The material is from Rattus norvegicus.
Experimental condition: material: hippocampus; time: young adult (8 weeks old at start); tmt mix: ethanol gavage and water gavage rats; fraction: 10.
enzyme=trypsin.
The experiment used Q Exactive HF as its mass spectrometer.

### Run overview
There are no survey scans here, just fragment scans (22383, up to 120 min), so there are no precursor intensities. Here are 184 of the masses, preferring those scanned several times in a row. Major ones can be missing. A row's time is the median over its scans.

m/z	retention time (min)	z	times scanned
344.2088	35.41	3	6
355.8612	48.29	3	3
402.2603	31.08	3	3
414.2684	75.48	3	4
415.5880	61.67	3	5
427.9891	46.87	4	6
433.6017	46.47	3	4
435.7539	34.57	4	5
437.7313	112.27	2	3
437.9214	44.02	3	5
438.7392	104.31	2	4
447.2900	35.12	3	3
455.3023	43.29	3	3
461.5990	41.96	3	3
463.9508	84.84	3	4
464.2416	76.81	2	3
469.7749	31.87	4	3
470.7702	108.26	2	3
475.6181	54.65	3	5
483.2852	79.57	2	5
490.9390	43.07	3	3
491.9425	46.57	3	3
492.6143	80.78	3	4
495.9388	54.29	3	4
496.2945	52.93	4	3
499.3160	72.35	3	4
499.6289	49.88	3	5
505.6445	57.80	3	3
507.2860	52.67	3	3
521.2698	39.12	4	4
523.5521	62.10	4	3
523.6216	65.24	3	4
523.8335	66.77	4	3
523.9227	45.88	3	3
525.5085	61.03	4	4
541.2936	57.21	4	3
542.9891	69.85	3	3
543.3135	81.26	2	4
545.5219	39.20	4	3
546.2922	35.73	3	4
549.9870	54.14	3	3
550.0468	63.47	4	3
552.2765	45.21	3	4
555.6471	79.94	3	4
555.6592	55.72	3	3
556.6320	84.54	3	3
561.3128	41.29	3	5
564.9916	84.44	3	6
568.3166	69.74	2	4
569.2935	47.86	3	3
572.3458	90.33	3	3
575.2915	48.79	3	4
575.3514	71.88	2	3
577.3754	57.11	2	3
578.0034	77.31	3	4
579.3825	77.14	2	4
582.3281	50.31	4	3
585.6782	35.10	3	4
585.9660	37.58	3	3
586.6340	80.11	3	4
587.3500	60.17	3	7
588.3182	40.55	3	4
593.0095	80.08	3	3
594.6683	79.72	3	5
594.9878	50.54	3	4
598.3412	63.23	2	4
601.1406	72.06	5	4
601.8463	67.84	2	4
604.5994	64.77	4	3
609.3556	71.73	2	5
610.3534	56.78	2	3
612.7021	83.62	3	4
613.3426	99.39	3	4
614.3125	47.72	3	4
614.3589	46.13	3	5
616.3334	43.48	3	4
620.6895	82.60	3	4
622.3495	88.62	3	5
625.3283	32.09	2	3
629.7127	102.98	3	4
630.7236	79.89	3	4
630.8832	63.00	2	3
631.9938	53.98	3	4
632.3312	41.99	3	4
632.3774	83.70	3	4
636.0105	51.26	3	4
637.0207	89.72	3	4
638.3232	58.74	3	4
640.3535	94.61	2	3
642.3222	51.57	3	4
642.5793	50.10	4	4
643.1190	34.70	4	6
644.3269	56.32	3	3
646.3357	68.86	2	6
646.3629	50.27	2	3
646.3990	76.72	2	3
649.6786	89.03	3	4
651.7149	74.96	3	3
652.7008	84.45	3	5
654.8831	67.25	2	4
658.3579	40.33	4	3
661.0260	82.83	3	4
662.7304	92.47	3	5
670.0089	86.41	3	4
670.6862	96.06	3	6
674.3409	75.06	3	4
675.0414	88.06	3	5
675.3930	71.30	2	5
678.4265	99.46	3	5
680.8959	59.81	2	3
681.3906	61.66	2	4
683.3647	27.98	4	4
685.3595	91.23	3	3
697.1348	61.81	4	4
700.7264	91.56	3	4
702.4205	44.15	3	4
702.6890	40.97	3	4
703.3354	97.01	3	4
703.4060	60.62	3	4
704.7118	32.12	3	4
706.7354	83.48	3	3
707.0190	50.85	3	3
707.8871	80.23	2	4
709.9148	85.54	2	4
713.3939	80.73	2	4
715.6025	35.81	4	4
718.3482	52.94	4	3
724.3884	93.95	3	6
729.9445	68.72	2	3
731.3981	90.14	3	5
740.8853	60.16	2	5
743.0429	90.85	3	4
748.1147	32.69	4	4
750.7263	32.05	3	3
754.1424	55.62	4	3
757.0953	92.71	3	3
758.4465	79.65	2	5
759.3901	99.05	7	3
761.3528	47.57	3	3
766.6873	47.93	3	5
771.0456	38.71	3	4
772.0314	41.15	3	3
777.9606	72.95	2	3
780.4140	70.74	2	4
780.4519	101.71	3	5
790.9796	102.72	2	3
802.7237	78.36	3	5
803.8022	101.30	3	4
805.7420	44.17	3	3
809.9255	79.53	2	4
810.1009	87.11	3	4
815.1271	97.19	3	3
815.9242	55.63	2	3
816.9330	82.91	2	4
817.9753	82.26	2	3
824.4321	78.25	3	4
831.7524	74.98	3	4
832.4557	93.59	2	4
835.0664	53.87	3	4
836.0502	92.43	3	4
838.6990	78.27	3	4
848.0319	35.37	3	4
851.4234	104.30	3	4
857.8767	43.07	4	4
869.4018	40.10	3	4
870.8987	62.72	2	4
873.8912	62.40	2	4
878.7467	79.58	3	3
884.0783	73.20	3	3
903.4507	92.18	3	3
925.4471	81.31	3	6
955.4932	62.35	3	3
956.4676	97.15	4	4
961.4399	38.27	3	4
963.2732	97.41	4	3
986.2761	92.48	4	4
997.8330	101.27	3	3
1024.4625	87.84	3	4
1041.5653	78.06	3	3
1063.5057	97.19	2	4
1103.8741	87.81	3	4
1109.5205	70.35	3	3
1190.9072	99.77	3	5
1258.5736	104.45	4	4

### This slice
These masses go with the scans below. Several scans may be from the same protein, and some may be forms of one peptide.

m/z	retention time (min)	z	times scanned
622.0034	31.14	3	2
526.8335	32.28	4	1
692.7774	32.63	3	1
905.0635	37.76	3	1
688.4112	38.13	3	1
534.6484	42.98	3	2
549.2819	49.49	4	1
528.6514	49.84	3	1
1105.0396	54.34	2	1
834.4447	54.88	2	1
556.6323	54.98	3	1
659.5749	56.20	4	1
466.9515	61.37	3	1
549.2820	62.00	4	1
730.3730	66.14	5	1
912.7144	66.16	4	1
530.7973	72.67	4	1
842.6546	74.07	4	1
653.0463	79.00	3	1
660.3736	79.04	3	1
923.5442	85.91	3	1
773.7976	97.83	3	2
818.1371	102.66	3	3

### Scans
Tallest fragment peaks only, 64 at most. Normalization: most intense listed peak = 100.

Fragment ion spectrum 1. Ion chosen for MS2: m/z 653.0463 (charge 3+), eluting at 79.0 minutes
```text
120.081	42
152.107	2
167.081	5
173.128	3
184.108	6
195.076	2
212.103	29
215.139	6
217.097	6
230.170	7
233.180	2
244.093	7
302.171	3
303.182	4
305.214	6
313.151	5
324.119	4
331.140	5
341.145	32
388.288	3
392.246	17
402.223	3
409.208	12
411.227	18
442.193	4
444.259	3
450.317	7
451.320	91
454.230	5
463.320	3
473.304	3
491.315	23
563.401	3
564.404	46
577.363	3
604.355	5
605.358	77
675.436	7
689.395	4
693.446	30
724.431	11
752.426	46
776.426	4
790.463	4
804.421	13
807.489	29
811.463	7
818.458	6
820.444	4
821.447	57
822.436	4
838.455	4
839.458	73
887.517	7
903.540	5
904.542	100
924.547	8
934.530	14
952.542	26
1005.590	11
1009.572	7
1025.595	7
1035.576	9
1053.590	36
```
Proposed peptides:
1. (+304.21)-SVNFSLTPNEIK(+304.21) | confident
Protein: Microtubule-associated protein 1B (Map1b, P15205)
Annotation:
120.081  imm F
184.108  internal-PN-CO
212.103  internal-PN
215.139  internal-LT
244.093  internal-NE
302.171  internal-SLT
305.214  intact tag
313.151  internal-TPN
341.145  internal-PNE
392.246  b1+
442.193  internal-TPNE
444.259  y5-NH3++
451.320  y1+
454.230  internal-PNEI
463.320  a2+
473.304  b2-H2O+
491.315  b2+
564.404  y2+
577.363  a3+
605.358  b3+
675.436  y3-H2O+
693.446  y3+
724.431  a4+
752.426  b4+
790.463  y4-NH3+
807.489  y4+
811.463  a5+
821.447  b5-H2O+
822.436  b5-NH3+
839.458  b5+
887.517  y5-NH3+
904.542  y5+
924.547  a6+
934.530  b6-H2O+
952.542  b6+
1005.590  y6+
1025.595  a7+
1035.576  b7-H2O+
1053.590  b7+

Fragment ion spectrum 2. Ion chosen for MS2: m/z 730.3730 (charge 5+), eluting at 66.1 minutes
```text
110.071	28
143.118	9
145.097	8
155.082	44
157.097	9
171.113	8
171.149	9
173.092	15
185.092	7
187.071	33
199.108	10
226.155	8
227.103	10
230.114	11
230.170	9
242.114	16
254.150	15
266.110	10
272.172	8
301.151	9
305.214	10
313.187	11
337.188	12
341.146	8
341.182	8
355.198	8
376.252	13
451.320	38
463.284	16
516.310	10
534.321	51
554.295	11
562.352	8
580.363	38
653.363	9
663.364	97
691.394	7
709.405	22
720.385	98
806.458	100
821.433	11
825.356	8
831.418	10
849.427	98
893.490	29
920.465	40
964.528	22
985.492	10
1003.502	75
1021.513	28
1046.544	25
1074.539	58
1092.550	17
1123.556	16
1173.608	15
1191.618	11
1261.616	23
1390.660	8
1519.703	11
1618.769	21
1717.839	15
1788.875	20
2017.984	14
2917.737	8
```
Proposed peptides:
1. (+304.21)-ASAEGEATAVVSPGVTQAVVEEHC(+57.02)ASPEEK(+304.21) | confident
Protein: Microtubule-associated protein 1B (Map1b, P15205)
Annotation:
110.071  imm H
143.118  internal-AV-CO
145.097  internal-AT-CO
155.082  internal-PG
157.097  internal-GV
171.113  internal-AV
173.092  internal-AT
185.092  internal-SP
187.071  internal-EG
199.108  internal-PE-CO
227.103  internal-PE
230.114  internal-TQ
242.114  internal-SPG
254.150  internal-PGV
301.151  internal-TQA
305.214  intact tag
341.182  internal-VSPG
355.198  internal-PGVT
376.252  b1+
451.320  y1+
463.284  b2+
516.310  b3-H2O+
534.321  b3+
554.295  internal-PGVTQA
562.352  y2-H2O+
580.363  y2+
663.364  b4+
691.394  y3-H2O+
709.405  y3+
720.385  b5+
806.458  y4+
821.433  a6+
831.418  b6-H2O+
849.427  b6+
893.490  y5+
920.465  b7+
964.528  y6+
1003.502  b8-H2O+
1021.513  b8+
1074.539  b9-H2O+
1092.550  b9+
1173.608  b10-H2O+
1191.618  b10+
1261.616  y8+
1390.660  y9+
1519.703  y10+
1618.769  y11+
1717.839  y12+
1788.875  y13+
2017.984  y15+

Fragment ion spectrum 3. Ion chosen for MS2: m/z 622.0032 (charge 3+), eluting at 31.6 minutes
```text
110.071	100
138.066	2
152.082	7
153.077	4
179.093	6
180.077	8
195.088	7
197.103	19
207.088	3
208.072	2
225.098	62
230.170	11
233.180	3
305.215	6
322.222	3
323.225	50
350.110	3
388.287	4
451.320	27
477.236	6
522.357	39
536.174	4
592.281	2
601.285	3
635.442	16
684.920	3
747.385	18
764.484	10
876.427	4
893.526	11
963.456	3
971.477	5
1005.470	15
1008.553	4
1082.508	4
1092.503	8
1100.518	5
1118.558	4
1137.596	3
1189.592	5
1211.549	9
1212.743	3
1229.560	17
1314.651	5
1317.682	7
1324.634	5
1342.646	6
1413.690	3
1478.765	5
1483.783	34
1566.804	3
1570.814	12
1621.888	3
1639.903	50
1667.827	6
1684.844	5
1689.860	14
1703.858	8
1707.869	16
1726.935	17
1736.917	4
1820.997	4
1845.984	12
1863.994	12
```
Proposed peptides:
1. (+304.21)-HSPTEDEEIAK(+304.21) | confident
Protein: Microtubule-associated protein 1B (Map1b, P15205)
Annotation:
110.071  imm H
305.215  intact tag
451.320  y1+
477.236  b6-H2O++
522.357  y2+
635.442  y3+
764.484  y4+
893.526  y5+
971.477  b6+
1008.553  y6+
1082.508  b7-H2O+
1100.518  b7+
1137.596  y7+
1211.549  b8-H2O+
1229.560  b8+
1314.651  a9+
1317.682  y9-H2O+
1324.634  b9-H2O+
1342.646  b9+
1413.690  b10+
1863.994  precursor+

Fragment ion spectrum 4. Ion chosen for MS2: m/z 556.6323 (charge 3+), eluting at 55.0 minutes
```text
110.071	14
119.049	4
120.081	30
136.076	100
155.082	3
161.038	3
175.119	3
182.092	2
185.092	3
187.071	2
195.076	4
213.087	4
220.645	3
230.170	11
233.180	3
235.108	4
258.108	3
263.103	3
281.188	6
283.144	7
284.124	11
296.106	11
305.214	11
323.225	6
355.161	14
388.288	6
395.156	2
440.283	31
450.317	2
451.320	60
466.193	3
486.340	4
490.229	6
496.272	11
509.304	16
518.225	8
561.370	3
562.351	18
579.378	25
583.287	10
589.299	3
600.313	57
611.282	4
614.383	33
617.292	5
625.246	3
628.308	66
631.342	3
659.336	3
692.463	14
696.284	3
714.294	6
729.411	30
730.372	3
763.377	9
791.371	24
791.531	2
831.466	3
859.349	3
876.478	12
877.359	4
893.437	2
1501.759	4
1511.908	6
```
Proposed peptides:
1. ETEPGEAYVIQK(+304.21) | probable
Protein: Microtubule-associated protein 1B (Map1b, P15205)
Annotation:
136.076  imm Y
213.087  b2-H2O+
258.108  internal-GEA
284.124  internal-EPG
305.214  intact tag
355.161  internal-PGEA
451.320  y1+
518.225  internal-PGEAY
561.370  y2-H2O+
562.351  y2-NH3+
579.378  y2+
617.292  internal-PGEAYV
625.246  b6-H2O+
692.463  y3+
696.284  b7-H2O+
714.294  b7+
791.531  y4+
859.349  b8-H2O+
877.359  b8+

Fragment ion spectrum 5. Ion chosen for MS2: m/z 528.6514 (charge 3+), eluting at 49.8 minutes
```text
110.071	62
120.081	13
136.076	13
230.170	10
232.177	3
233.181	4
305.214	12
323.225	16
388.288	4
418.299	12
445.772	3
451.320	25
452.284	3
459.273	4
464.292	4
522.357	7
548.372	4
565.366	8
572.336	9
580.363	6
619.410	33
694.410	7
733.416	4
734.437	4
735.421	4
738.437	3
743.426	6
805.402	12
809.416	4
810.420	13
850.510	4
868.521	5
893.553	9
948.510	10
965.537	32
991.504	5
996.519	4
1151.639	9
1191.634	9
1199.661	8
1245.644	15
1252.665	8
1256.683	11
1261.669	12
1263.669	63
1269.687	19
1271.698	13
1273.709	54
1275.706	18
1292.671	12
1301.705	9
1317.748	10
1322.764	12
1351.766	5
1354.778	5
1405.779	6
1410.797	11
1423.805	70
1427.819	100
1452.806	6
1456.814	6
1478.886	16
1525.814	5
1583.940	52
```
Proposed peptides:
1. (+304.21)-LFERDPAK(+304.21) | confident
Protein: Protein kinase C delta type (Prkcd, P09215)
Annotation:
120.081  imm F
305.214  intact tag
418.299  b1+
445.772  y5++
451.320  y1+
522.357  y2+
565.366  b2+
619.410  y3+
694.410  b3+
734.437  y4+
850.510  b4+
948.510  b5-NH3+
965.537  b5+
1583.940  precursor+

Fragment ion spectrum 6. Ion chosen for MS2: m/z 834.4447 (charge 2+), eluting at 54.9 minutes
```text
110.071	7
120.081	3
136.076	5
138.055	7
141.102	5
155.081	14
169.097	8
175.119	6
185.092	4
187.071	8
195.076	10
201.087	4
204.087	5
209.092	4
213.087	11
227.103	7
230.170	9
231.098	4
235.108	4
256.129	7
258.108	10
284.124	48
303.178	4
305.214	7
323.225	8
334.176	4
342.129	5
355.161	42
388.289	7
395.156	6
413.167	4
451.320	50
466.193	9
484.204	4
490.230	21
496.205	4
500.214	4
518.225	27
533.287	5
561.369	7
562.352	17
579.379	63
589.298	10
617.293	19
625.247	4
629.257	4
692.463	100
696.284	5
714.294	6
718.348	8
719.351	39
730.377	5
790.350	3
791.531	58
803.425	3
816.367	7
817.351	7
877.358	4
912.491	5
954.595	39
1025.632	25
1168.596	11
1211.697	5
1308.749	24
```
Same neutral mass as scan 4, in a different charge state and at about the same time. The peaks in common include scan 4's b7+, b8+, y1+, y2+, y3+ and y4+.
Proposed peptides:
1. ETEPGEAYVIQK(+304.21) | confident
Protein: Microtubule-associated protein 1B (Map1b, P15205)
Annotation:
136.076  imm Y
155.081  internal-PG
187.071  internal-GE
201.087  internal-EA
209.092  internal-EP-H2O
213.087  b2-H2O+
227.103  internal-EP
231.098  b2+
235.108  internal-AY
258.108  internal-GEA
284.124  internal-EPG
305.214  intact tag
334.176  internal-AYV
342.129  b3-H2O+
355.161  internal-PGEA
413.167  internal-EPGE
451.320  y1+
496.205  b5-H2O+
518.225  internal-PGEAY
561.369  y2-H2O+
562.352  y2-NH3+
579.379  y2+
617.293  internal-PGEAYV
625.247  b6-H2O+
692.463  y3+
696.284  b7-H2O+
714.294  b7+
791.531  y4+
877.358  b8+
954.595  y5+
1025.632  y6+
1211.697  y8+
1308.749  y9+

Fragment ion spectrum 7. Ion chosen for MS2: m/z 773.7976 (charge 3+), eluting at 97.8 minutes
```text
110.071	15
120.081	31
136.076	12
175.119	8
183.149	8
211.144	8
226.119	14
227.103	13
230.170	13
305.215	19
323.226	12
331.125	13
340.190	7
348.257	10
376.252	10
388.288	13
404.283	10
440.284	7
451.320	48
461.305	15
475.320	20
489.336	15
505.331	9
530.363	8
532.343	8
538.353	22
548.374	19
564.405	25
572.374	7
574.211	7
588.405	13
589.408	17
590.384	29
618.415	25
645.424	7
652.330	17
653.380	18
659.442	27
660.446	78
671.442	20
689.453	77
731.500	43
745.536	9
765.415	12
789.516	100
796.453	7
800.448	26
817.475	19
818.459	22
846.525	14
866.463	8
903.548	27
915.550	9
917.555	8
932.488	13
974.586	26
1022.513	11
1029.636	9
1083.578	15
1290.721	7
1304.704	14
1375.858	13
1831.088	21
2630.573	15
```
Proposed peptides:
1. (+304.21)-VTILN(+0.98)GASQDLIPQLK(+304.21) | confident
Protein: Catechol O-methyltransferase (Comt, P22734)
Annotation:
305.215  intact tag
331.125  internal-SQD
404.283  b1+
451.320  y1+
505.331  b2+
564.405  y2+
618.415  b3+
731.500  b4+
789.516  y4+
846.525  b5+
903.548  b6+
974.586  b7+
1304.704  b10+

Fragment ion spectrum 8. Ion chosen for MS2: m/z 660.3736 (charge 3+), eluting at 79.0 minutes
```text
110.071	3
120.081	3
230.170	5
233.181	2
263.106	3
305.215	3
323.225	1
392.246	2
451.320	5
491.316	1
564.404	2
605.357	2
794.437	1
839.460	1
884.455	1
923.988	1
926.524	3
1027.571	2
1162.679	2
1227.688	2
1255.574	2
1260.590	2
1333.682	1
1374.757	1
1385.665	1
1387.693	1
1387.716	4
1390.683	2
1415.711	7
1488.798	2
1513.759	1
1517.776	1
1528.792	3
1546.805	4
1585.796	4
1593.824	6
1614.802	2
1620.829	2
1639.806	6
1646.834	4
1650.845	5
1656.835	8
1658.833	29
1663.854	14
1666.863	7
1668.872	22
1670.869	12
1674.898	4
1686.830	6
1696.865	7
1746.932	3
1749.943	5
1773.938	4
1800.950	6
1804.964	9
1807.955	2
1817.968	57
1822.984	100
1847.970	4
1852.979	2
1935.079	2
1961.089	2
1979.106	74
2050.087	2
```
Proposed peptides:
1. (+304.21)-SVNFSLTPNEIK(+304.21), carrying a sodium ion in place of a proton (+21.982 Da) at an undetermined site | possible
Protein: Microtubule-associated protein 1B (Map1b, P15205), if the peptide is right
Annotation:
120.081  imm F
305.215  intact tag
392.246  b1+
451.320  y1+
491.316  b2+
564.404  y2+
605.357  b3+
794.437  y11++
839.460  b5+
926.524  y5+
1027.571  y6+
1227.688  y8+
1374.757  y9+
1387.716  a10+
1415.711  b10+
1488.798  y10+
1528.792  b11+
1979.106  precursor+

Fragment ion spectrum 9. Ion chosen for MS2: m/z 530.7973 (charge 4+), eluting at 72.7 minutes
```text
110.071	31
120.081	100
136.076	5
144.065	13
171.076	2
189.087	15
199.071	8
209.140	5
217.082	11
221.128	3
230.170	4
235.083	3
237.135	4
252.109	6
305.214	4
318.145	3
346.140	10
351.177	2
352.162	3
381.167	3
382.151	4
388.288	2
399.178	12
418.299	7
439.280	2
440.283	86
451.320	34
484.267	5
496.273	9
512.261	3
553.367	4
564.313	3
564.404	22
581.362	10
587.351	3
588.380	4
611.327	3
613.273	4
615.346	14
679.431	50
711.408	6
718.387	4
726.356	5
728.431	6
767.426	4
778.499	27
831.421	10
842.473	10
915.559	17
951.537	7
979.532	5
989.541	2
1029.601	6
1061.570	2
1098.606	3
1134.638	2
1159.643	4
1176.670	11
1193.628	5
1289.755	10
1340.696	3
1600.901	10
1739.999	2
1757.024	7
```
Proposed peptides:
1. (+304.21)-DTFYIFNHVDIK(+304.21) | confident
Protein: Transmembrane 9 superfamily member 2 (Tm9sf2, Q66HG5)
Annotation:
110.071  imm H
120.081  imm F
136.076  imm Y
209.140  internal-HV-CO
237.135  internal-HV
252.109  internal-NH
305.214  intact tag
351.177  internal-NHV
352.162  internal-HVD
399.178  internal-FNH
451.320  y1+
512.261  internal-IFNH
564.404  y2+
679.431  y3+
778.499  y4+
831.421  b4+
915.559  y5+
1029.601  y6+
1159.643  y7-NH3+
1176.670  y7+
1289.755  y8+

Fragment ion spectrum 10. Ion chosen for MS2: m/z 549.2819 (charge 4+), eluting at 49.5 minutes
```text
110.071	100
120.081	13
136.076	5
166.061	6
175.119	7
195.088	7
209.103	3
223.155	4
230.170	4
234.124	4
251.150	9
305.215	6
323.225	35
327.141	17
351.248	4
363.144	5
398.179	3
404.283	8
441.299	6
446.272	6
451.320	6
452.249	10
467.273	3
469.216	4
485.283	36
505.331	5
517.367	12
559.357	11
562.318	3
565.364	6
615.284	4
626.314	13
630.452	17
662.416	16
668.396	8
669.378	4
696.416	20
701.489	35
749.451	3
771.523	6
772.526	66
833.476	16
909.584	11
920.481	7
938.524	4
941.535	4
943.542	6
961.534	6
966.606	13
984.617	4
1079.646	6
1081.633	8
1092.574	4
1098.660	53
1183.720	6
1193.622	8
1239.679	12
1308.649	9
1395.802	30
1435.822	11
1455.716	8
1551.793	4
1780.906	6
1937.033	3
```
Proposed peptides:
1. (+304.21)-SSM(+15.99)LFDTMQHHLALSR | confident
Protein: Microtubule-associated protein 1B (Map1b, P15205)
Annotation:
110.071  imm H
120.081  imm F
175.119  y1+
305.215  intact tag
446.272  y4+
559.357  y5+
562.318  b3-CH4SO+
626.314  b3+
696.416  y6+
833.476  y7+
961.534  y8+
1092.574  y9+
1193.622  y10+
1308.649  y11+
1455.716  y12+

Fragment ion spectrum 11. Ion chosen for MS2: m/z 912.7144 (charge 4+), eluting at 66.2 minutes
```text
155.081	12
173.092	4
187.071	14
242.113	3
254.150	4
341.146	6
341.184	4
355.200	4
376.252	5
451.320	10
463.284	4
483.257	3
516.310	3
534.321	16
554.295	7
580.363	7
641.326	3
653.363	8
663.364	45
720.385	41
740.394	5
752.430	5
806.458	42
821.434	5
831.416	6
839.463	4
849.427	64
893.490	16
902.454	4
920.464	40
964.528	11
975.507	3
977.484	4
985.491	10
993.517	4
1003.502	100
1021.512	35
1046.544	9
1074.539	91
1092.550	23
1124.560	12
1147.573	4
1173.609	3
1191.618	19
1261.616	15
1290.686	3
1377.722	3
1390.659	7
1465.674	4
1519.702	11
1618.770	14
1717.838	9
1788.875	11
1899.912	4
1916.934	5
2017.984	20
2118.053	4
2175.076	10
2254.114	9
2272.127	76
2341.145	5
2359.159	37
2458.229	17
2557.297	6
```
The same neutral mass as scan 2, in a different charge state and at about the same time. Shared peaks include scan 2's y6+, y8+, y9+, y10+, y11+, y12+, y13+ and y15+.
Proposed peptides:
1. (+304.21)-ASAEGEATAVVSPGVTQAVVEEHC(+57.02)ASPEEK(+304.21) | confident
Protein: Microtubule-associated protein 1B (Map1b, P15205)
Annotation:
155.081  internal-PG
173.092  internal-AT
187.071  internal-EG
242.113  internal-SPG
254.150  internal-PGV
341.184  internal-VSPG
355.200  internal-PGVT
376.252  b1+
451.320  y1+
463.284  b2+
483.257  internal-PGVTQ
516.310  b3-H2O+
534.321  b3+
554.295  internal-PGVTQA
580.363  y2+
663.364  b4+
720.385  b5+
806.458  y4+
821.434  a6+
831.416  b6-H2O+
849.427  b6+
893.490  y5+
902.454  b7-H2O+
920.464  b7+
964.528  y6+
993.517  a8+
1003.502  b8-H2O+
1021.512  b8+
1074.539  b9-H2O+
1092.550  b9+
1124.560  y7+
1173.609  b10-H2O+
1191.618  b10+
1261.616  y8+
1290.686  b11+
1377.722  b12+
1390.659  y9+
1519.702  y10+
1618.770  y11+
1717.838  y12+
1788.875  y13+
1899.912  y14-NH3+
1916.934  y14+
2017.984  y15+
2254.114  y18-NH3+
2341.145  y19-NH3+

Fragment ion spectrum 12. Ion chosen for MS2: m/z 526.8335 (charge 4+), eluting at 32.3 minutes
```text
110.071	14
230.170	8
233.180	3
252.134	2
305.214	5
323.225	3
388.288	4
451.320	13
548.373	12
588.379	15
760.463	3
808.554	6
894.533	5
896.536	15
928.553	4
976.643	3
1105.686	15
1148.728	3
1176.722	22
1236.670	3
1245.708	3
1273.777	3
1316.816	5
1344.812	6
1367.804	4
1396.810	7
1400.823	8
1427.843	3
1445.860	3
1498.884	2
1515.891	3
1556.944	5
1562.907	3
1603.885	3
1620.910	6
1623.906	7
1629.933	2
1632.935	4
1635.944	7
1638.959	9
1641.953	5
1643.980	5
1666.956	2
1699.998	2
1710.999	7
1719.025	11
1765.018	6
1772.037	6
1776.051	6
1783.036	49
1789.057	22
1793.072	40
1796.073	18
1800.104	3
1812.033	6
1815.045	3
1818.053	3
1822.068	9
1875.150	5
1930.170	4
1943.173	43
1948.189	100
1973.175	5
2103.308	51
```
Proposed peptides:
1. (+304.21)-K(+304.21)EEK(+304.21)EPK(+304.21) | probable
Protein: Microtubule-associated protein 1B (Map1b, P15205)
Annotation:
305.214  intact tag
451.320  y1+
548.373  y2+
1367.804  y6+
1556.944  b5+

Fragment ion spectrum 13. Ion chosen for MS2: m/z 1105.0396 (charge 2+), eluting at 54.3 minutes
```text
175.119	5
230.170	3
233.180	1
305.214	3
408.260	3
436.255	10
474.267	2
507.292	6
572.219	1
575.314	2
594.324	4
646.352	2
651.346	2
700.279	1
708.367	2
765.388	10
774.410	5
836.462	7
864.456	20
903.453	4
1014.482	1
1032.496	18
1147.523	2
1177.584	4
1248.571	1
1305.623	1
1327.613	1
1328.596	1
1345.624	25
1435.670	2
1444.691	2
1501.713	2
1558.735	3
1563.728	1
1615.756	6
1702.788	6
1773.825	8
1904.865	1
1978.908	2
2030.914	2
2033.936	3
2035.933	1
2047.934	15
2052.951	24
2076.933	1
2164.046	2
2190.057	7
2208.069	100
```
Proposed peptides:
1. (+304.21)-MASGGGVPTDEEQATGLER | confident
Protein: Cytochrome c oxidase subunit 5B, mitochondrial (Cox5b, P12075)
Annotation:
175.119  y1+
305.214  intact tag
408.260  a1+
436.255  b1+
474.267  y4+
507.292  b2+
572.219  internal-PTDEE
575.314  y5+
594.324  b3+
646.352  y6+
651.346  b4+
700.279  internal-PTDEEQ
708.367  b5+
765.388  b6+
774.410  y7+
836.462  a7+
864.456  b7+
903.453  y8+
1014.482  y9-H2O+
1032.496  y9+
1147.523  y10+
1177.584  b10+
1248.571  y11+
1327.613  y12-H2O+
1328.596  y12-NH3+
1345.624  y12+
1435.670  b12+
1444.691  y13+
1501.713  y14+
1558.735  y15+
1563.728  b13+
1615.756  y16+
1702.788  y17+
1773.825  y18+

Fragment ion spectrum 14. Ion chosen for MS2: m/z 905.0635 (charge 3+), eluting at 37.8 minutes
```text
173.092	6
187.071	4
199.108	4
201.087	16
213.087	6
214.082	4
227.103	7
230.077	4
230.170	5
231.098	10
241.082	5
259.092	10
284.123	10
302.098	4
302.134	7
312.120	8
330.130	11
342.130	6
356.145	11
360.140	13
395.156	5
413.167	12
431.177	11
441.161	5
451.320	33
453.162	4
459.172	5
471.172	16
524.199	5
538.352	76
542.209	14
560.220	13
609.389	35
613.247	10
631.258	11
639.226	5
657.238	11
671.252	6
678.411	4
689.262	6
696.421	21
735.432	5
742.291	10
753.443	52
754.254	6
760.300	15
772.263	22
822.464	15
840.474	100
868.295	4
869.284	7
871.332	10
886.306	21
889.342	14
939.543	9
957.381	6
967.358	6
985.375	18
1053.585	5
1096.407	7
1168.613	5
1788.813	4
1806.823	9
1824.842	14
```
Proposed peptides:
1. AETEEAEEPEEDGEDNVSGSASK(+304.21) | confident
Protein: Microtubule-associated protein 1B (Map1b, P15205)
Annotation:
173.092  a2+
187.071  internal-GE
199.108  internal-EP-CO
201.087  b2+
213.087  internal-ET-H2O
227.103  internal-EP
230.077  internal-DN
231.098  internal-ET
241.082  internal-EE-H2O
259.092  internal-EE
284.123  b3-H2O+
302.098  internal-EDG
302.134  b3+
312.120  internal-EEA-H2O
330.130  internal-EEA
342.130  internal-ETE-H2O
356.145  internal-EEP
360.140  internal-ETE
413.167  b4-H2O+
431.177  b4+
451.320  y1+
459.172  internal-EEAE
471.172  internal-PEED
538.352  y2+
542.209  b5-H2O+
560.220  b5+
609.389  y3+
613.247  b6-H2O+
631.258  b6+
657.238  internal-PEEDGE
678.411  y4-H2O+
696.421  y4+
735.432  y5-H2O+
742.291  b7-H2O+
753.443  y5+
760.300  b7+
822.464  y6-H2O+
840.474  y6+
871.332  b8-H2O+
889.342  b8+
939.543  y7+
1053.585  y8+
1168.613  y9+
1806.823  y15-H2O+
1824.842  y15+

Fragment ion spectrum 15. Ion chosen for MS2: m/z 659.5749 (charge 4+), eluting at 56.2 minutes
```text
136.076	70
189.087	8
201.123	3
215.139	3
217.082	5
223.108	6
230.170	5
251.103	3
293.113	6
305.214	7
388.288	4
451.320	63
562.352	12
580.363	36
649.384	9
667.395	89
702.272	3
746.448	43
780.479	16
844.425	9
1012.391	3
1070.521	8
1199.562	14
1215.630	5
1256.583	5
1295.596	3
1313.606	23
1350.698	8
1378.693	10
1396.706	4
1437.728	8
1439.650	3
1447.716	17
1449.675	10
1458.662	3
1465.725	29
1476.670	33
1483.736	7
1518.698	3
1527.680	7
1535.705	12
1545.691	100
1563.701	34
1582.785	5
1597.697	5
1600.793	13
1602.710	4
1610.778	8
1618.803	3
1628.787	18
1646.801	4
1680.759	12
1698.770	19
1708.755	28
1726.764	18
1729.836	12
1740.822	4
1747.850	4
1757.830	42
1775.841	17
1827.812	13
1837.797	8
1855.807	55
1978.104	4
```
Proposed peptides:
1. (+304.21)-TTRT(+79.97)PEEGGYSYEISEK(+304.21) | likely
2. (+304.21)-TT(+79.97)RTPEEGGYSYEISEK(+304.21) | unlikely
Protein: Microtubule-associated protein 1B (Map1b, P15205)
Annotation (top candidate):
136.076  imm Y
189.087  internal-SE-CO
201.123  internal-IS
217.082  internal-SE
223.108  internal-YS-CO
251.103  internal-YS
293.113  internal-YE
305.214  intact tag
451.320  y1+
562.352  y2-H2O+
580.363  y2+
649.384  y3-H2O+
667.395  y3+
746.448  b4-H3PO4+
780.479  y4+
844.425  b4+
1070.521  b6+
1199.562  b7+
1215.630  b9-H3PO4+
1256.583  b8+
1295.596  b9-H2O+
1313.606  b9+
1378.693  b10-H3PO4+
1458.662  b10-H2O+
1465.725  b11-H3PO4+
1476.670  b10+
1535.705  a11+
1545.691  b11-H2O+
1563.701  b11+
1628.787  b12-H3PO4+
1698.770  a12+
1708.755  b12-H2O+
1726.764  b12+
1757.830  b13-H3PO4+
1827.812  a13+
1837.797  b13-H2O+
1855.807  b13+

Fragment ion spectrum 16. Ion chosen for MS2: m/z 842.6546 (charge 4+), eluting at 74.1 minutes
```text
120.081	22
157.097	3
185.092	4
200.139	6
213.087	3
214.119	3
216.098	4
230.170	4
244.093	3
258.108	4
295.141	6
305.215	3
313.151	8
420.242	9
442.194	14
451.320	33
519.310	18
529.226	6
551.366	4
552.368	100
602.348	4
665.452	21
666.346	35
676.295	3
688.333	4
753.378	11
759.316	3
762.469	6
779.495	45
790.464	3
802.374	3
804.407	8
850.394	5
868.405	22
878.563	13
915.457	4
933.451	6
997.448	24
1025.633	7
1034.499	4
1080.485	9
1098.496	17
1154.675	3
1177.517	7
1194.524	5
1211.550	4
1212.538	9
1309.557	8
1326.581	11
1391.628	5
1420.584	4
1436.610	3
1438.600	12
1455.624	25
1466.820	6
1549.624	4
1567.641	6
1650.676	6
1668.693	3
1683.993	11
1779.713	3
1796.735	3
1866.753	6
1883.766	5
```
Proposed peptides:
1. (+304.21)-DVM(+15.99)SDETNNEETESPSQEFVNITK(+304.21) | confident
Protein: Microtubule-associated protein 1B (Map1b, P15205)
Annotation:
120.081  imm F
157.097  internal-SP-CO
185.092  internal-SP
214.119  internal-VN
216.098  internal-TN
244.093  internal-NE
258.108  internal-QE
295.141  internal-PSQ-H2O
305.215  intact tag
313.151  internal-PSQ
420.242  b1+
442.194  internal-PSQE
451.320  y1+
519.310  b2+
552.368  y2+
602.348  b3-CH4SO+
665.452  y3+
666.346  b3+
688.333  internal-PSQEFV
753.378  b4+
762.469  y4-NH3+
779.495  y4+
804.407  b5-CH4SO+
850.394  b5-H2O+
868.405  b5+
878.563  y5+
933.451  b6-CH4SO+
997.448  b6+
1025.633  y6+
1034.499  b7-CH4SO+
1080.485  b7-H2O+
1098.496  b7+
1154.675  y7+
1194.524  b8-H2O+
1212.538  b8+
1309.557  b9-NH3+
1326.581  b9+
1391.628  b10-CH4SO+
1438.600  b10-NH3+
1455.624  b10+
1466.820  y10+
1567.641  b11-NH3+
1668.693  b12-NH3+
1796.735  b13-H2O+
1883.766  b14-H2O+

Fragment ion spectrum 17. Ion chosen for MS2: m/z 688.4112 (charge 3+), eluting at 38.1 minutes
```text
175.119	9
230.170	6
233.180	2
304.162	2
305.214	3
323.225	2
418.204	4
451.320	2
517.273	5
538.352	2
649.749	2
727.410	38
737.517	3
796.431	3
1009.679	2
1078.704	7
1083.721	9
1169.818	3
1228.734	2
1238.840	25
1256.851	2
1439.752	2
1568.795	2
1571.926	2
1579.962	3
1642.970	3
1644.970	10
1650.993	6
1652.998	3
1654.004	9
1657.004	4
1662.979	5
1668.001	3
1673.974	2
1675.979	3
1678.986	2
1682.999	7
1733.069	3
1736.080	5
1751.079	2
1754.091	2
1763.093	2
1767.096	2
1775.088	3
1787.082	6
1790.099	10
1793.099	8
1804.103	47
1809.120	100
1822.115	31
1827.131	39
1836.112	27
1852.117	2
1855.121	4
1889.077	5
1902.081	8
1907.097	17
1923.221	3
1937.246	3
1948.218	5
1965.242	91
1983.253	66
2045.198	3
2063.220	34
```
Proposed peptides:
1. (+304.21)-K(+304.21)K(+304.21)S(+79.97)PIVNER | probable
Protein: Serine/threonine-protein kinase PRP4 homolog (Prp4k, Q5RKH1)
Annotation:
175.119  y1+
304.162  y2+
305.214  intact tag
418.204  y3+
517.273  y4+
727.410  y6+
737.517  b1+
796.431  y7-H3PO4+
1169.818  b2+
1228.734  y8-H3PO4+
1238.840  b3-H3PO4+
2063.220  precursor+

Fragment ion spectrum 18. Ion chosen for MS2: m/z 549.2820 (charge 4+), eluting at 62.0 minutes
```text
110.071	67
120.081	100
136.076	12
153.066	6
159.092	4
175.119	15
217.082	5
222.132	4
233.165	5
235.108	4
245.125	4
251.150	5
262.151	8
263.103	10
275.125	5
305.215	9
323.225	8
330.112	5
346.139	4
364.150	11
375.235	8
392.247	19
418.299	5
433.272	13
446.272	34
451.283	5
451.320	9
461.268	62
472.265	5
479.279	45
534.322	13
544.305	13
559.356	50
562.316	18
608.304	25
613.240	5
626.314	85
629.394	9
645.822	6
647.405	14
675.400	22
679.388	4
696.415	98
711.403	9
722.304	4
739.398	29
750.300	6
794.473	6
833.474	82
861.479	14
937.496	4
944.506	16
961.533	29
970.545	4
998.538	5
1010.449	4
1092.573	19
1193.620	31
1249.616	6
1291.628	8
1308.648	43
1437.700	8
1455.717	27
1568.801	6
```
The same precursor as scan 10, but 13 min later. Recurring here: that scan's y5+, y6+, y7+, y8+, y9+, y10+, y11+ and y12+.
Proposed peptides:
1. (+304.21)-SSM(+15.99)LFDTMQHHLALSR | confident
Protein: Microtubule-associated protein 1B (Map1b, P15205)
Annotation:
110.071  imm H
120.081  imm F
175.119  y1+
217.082  internal-DT
235.108  internal-FD-CO
245.125  y2-NH3+
251.150  internal-HL
262.151  y2+
263.103  internal-FD
275.125  internal-HH
305.215  intact tag
346.139  internal-FDT-H2O
364.150  internal-FDT
375.235  y3+
392.247  b1+
446.272  y4+
451.283  a2+
461.268  b2-H2O+
472.265  y8-H2O++
479.279  b2+
559.356  y5+
562.316  b3-CH4SO+
608.304  b3-H2O+
626.314  b3+
645.822  y11-H2O++
675.400  b4-CH4SO+
679.388  y6-NH3+
696.415  y6+
711.403  a4+
739.398  b4+
833.474  y7+
937.496  b6-CH4SO+
944.506  y8-NH3+
961.533  y8+
1092.573  y9+
1193.620  y10+
1291.628  y11-NH3+
1308.648  y11+
1437.700  y12-H2O+
1455.717  y12+
1568.801  y13+

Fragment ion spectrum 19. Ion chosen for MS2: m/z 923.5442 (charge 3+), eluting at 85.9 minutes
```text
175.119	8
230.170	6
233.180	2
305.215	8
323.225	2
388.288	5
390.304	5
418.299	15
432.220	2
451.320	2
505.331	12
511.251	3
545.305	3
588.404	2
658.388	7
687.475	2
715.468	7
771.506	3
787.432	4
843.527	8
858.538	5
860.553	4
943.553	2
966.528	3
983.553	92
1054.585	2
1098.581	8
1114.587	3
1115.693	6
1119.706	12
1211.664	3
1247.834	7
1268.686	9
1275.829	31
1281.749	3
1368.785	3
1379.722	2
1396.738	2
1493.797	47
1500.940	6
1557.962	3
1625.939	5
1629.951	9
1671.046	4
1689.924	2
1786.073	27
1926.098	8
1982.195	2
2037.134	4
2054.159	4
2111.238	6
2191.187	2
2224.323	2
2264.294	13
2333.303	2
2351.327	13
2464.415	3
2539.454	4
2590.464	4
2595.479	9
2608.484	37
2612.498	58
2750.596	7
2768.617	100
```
Proposed peptides:
1. (+304.21)-ISPIQK(+304.21)PQGLDPVEILQER | confident
Protein: SWI/SNF-related matrix-associated actin-dependent regulator of chromatin a2 (Smarca2, Q6DUH4)
Annotation:
175.119  y1+
305.215  intact tag
390.304  a1+
418.299  b1+
432.220  y3+
505.331  b2+
511.251  internal-PQGLD
545.305  y4+
658.388  y5+
687.475  a4+
715.468  b4+
771.506  internal-PIQK(+304.21)
787.432  y6+
843.527  b5+
966.528  y8-NH3+
983.553  y8+
1098.581  y9+
1211.664  y10+
1247.834  a6+
1268.686  y11+
1275.829  b6+
1379.722  y12-NH3+
1396.738  y12+
1493.797  y13+
1500.940  b8+
1557.962  b9+
1671.046  b10+
1786.073  b11+
1926.098  y14+
1982.195  b13+
2037.134  y15-NH3+
2054.159  y15+
2111.238  b14+
2224.323  b15+
2264.294  y17+
2333.303  y18-H2O+
2351.327  y18+
2768.617  precursor+

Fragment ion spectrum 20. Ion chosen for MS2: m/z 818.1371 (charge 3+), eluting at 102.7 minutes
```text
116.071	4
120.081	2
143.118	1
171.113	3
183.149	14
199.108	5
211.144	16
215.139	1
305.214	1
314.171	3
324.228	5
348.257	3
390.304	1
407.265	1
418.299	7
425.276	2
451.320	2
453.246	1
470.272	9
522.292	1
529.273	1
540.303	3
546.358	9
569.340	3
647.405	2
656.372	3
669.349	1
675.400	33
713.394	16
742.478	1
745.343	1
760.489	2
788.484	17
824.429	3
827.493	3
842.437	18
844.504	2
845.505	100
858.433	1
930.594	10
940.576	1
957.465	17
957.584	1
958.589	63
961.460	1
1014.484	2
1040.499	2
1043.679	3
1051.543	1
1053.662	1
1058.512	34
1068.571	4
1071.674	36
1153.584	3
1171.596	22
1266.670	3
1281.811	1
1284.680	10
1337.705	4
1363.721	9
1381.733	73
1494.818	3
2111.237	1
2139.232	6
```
Proposed peptides:
1. (+304.21)-LQELGLLPLLTDEGSVRPTP | confident
Protein: Single-strand selective monofunctional uracil-DNA glycosylase (Smug1, Q811Q1)
Annotation:
116.071  y1+
143.118  internal-LG-CO
171.113  internal-LG
183.149  internal-LP-CO
199.108  y2-H2O+
211.144  internal-LP
215.139  internal-LT
305.214  intact tag
314.171  y3+
324.228  internal-LLP
390.304  a1+
418.299  b1+
425.276  internal-PLLT
453.246  y4-NH3+
470.272  y4+
540.303  internal-PLLTD
546.358  b2+
569.340  y5+
647.405  a3+
656.372  y6+
669.349  internal-PLLTDE
675.400  b3+
713.394  y7+
760.489  a4+
788.484  b4+
824.429  y8-H2O+
827.493  b5-H2O+
842.437  y8+
845.505  b5+
930.594  a6+
940.576  b6-H2O+
957.465  y9+
958.589  b6+
1040.499  y10-H2O+
1043.679  a7+
1053.662  b7-H2O+
1058.512  y10+
1071.674  b7+
1153.584  y11-H2O+
1171.596  y11+
1266.670  y12-H2O+
1281.811  b9+
1284.680  y12+
1363.721  y13-H2O+
1381.733  y13+
1494.818  y14+
2111.237  a17+
2139.232  b17+

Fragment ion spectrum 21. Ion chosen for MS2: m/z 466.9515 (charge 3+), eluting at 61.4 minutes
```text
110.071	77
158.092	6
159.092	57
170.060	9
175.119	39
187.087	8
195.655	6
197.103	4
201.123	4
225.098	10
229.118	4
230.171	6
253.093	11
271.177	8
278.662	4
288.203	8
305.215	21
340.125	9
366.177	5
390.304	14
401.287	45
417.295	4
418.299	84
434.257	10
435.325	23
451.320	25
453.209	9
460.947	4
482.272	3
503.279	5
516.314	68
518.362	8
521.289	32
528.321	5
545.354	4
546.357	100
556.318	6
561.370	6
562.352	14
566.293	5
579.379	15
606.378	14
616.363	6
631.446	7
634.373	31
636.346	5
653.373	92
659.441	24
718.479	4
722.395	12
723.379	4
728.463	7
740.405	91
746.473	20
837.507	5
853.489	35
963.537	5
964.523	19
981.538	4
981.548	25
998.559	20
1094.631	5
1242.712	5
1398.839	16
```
Proposed peptides:
1. (+304.21)-LQLSHDLLR | confident
Protein: Neuromedin B (Nmb, D4A1W6)
Annotation:
110.071  imm H
158.092  y1-NH3+
175.119  y1+
197.103  internal-SH-CO
201.123  internal-LS
225.098  internal-SH
229.118  internal-DL
253.093  internal-HD
271.177  y2-NH3+
288.203  y2+
305.215  intact tag
340.125  internal-SHD
366.177  internal-HDL
390.304  a1+
401.287  y3+
418.299  b1+
453.209  internal-LSHD
460.947  precursor-H2O+++
482.272  y8-H2O++
516.314  y4+
518.362  a2+
546.357  b2+
631.446  a3+
636.346  y5-NH3+
653.373  y5+
659.441  b3+
718.479  a4+
722.395  y6-H2O+
723.379  y6-NH3+
728.463  b4-H2O+
740.405  y6+
746.473  b4+
853.489  y7+
963.537  y8-H2O+
964.523  y8-NH3+
981.538  b6-NH3+
981.548  y8+
998.559  b6+
1398.839  precursor+

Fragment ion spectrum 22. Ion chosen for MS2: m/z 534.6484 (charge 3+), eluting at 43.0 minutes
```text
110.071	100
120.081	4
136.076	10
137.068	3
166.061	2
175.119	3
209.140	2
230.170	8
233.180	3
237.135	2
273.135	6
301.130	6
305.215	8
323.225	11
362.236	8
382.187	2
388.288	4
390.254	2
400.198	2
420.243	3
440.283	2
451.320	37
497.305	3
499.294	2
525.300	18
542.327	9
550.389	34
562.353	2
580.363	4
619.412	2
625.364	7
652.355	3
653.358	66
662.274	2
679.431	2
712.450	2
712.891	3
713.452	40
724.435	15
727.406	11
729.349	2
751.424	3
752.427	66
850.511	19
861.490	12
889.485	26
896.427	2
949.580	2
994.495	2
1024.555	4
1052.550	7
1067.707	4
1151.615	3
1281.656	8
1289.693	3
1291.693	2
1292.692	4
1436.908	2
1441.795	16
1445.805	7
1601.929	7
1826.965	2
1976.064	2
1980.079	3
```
Proposed peptides:
1. (+304.21)-GYQVHYVK(+304.21) | confident
Protein: protein-tyrosine-phosphatase (Ptprd, A0A8I6AEM0)
Annotation:
110.071  imm H
136.076  imm Y
209.140  internal-VH-CO
237.135  internal-VH
273.135  internal-HY-CO
301.130  internal-HY
305.215  intact tag
362.236  b1+
400.198  internal-VHY
451.320  y1+
497.305  a2+
525.300  b2+
550.389  y2+
625.364  a3+
653.358  b3+
713.452  y3+
724.435  a4+
752.427  b4+
850.511  y4+
861.490  a5+
889.485  b5+
949.580  y5+
1024.555  a6+
1052.550  b6+
1151.615  b7+
1601.929  precursor+

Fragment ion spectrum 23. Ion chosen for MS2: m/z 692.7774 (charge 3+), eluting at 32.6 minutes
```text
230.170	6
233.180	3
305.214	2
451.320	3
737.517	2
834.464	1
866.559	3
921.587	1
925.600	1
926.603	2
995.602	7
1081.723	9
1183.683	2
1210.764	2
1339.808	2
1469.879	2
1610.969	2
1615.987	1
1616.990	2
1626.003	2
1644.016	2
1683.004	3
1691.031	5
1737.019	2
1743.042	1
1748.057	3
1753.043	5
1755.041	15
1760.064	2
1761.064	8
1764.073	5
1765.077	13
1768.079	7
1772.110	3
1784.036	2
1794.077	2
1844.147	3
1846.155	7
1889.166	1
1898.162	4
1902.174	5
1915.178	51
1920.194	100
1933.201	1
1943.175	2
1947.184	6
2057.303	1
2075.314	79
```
Proposed peptides:
1. (+304.21)-K(+304.21)EEPTK(+304.21)K(+304.21) | probable
Protein: Microtubule-associated protein 1B (Map1b, P15205)
Annotation:
305.214  intact tag
451.320  y1+
737.517  b1+
866.559  b2+
995.602  b3+
1081.723  y4+
1210.764  y5+
1339.808  y6+
1626.003  b6+

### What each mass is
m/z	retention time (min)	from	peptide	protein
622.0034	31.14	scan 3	(+304.21)-HSPTEDEEIAK(+304.21)	Map1b
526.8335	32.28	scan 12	(+304.21)-K(+304.21)EEK(+304.21)EPK(+304.21)	Map1b
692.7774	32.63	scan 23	(+304.21)-K(+304.21)EEPTK(+304.21)K(+304.21)	Map1b
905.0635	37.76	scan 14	AETEEAEEPEEDGEDNVSGSASK(+304.21)	Map1b
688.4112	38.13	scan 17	(+304.21)-K(+304.21)K(+304.21)S(+79.97)PIVNER	Prp4k
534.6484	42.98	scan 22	(+304.21)-GYQVHYVK(+304.21)	Ptprd
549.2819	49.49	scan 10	(+304.21)-SSM(+15.99)LFDTMQHHLALSR	Map1b
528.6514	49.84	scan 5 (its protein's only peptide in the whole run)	(+304.21)-LFERDPAK(+304.21)	Prkcd (rests on one peptide)
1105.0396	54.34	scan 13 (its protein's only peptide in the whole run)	(+304.21)-MASGGGVPTDEEQATGLER	Cox5b (rests on one peptide)
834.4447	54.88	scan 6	ETEPGEAYVIQK(+304.21)	Map1b
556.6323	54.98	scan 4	ETEPGEAYVIQK(+304.21)	Map1b
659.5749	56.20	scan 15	(+304.21)-TTRT(+79.97)PEEGGYSYEISEK(+304.21) (site uncertain)	Map1b
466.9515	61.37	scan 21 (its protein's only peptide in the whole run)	(+304.21)-LQLSHDLLR	Nmb (rests on one peptide)
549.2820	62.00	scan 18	(+304.21)-SSM(+15.99)LFDTMQHHLALSR	Map1b
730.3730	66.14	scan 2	(+304.21)-ASAEGEATAVVSPGVTQAVVEEHC(+57.02)ASPEEK(+304.21)	Map1b
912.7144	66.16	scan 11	(+304.21)-ASAEGEATAVVSPGVTQAVVEEHC(+57.02)ASPEEK(+304.21)	Map1b
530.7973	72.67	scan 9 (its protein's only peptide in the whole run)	(+304.21)-DTFYIFNHVDIK(+304.21)	Tm9sf2 (rests on one peptide)
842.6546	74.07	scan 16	(+304.21)-DVM(+15.99)SDETNNEETESPSQEFVNITK(+304.21)	Map1b
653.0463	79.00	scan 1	(+304.21)-SVNFSLTPNEIK(+304.21)	Map1b
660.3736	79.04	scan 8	(+304.21)-SVNFSLTPNEIK(+304.21) + a sodium ion in place of a proton (+21.982 Da) (site open) (only a guess)	Map1b, if the peptide is right
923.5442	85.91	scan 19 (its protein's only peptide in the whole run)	(+304.21)-ISPIQK(+304.21)PQGLDPVEILQER	Smarca2 (rests on one peptide)
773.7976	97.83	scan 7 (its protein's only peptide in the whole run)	(+304.21)-VTILN(+0.98)GASQDLIPQLK(+304.21)	Comt (rests on one peptide)
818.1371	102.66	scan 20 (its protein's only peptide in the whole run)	(+304.21)-LQELGLLPLLTDEGSVRPTP	Smug1 (rests on one peptide)

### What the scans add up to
- Scans 1, 2, 3, 4, 6, 10, 11, 12, 14, 15, 16, 18 and 23: 10 peptides of Microtubule-associated protein 1B (Map1b, P15205). These scans cover residues 721-727, 759-765, 862-873, 939-972, 1135-1158, 1268-1309, 1827-1842 and 1939-1955 of its 2461 residues. Scan 8 may belong here too.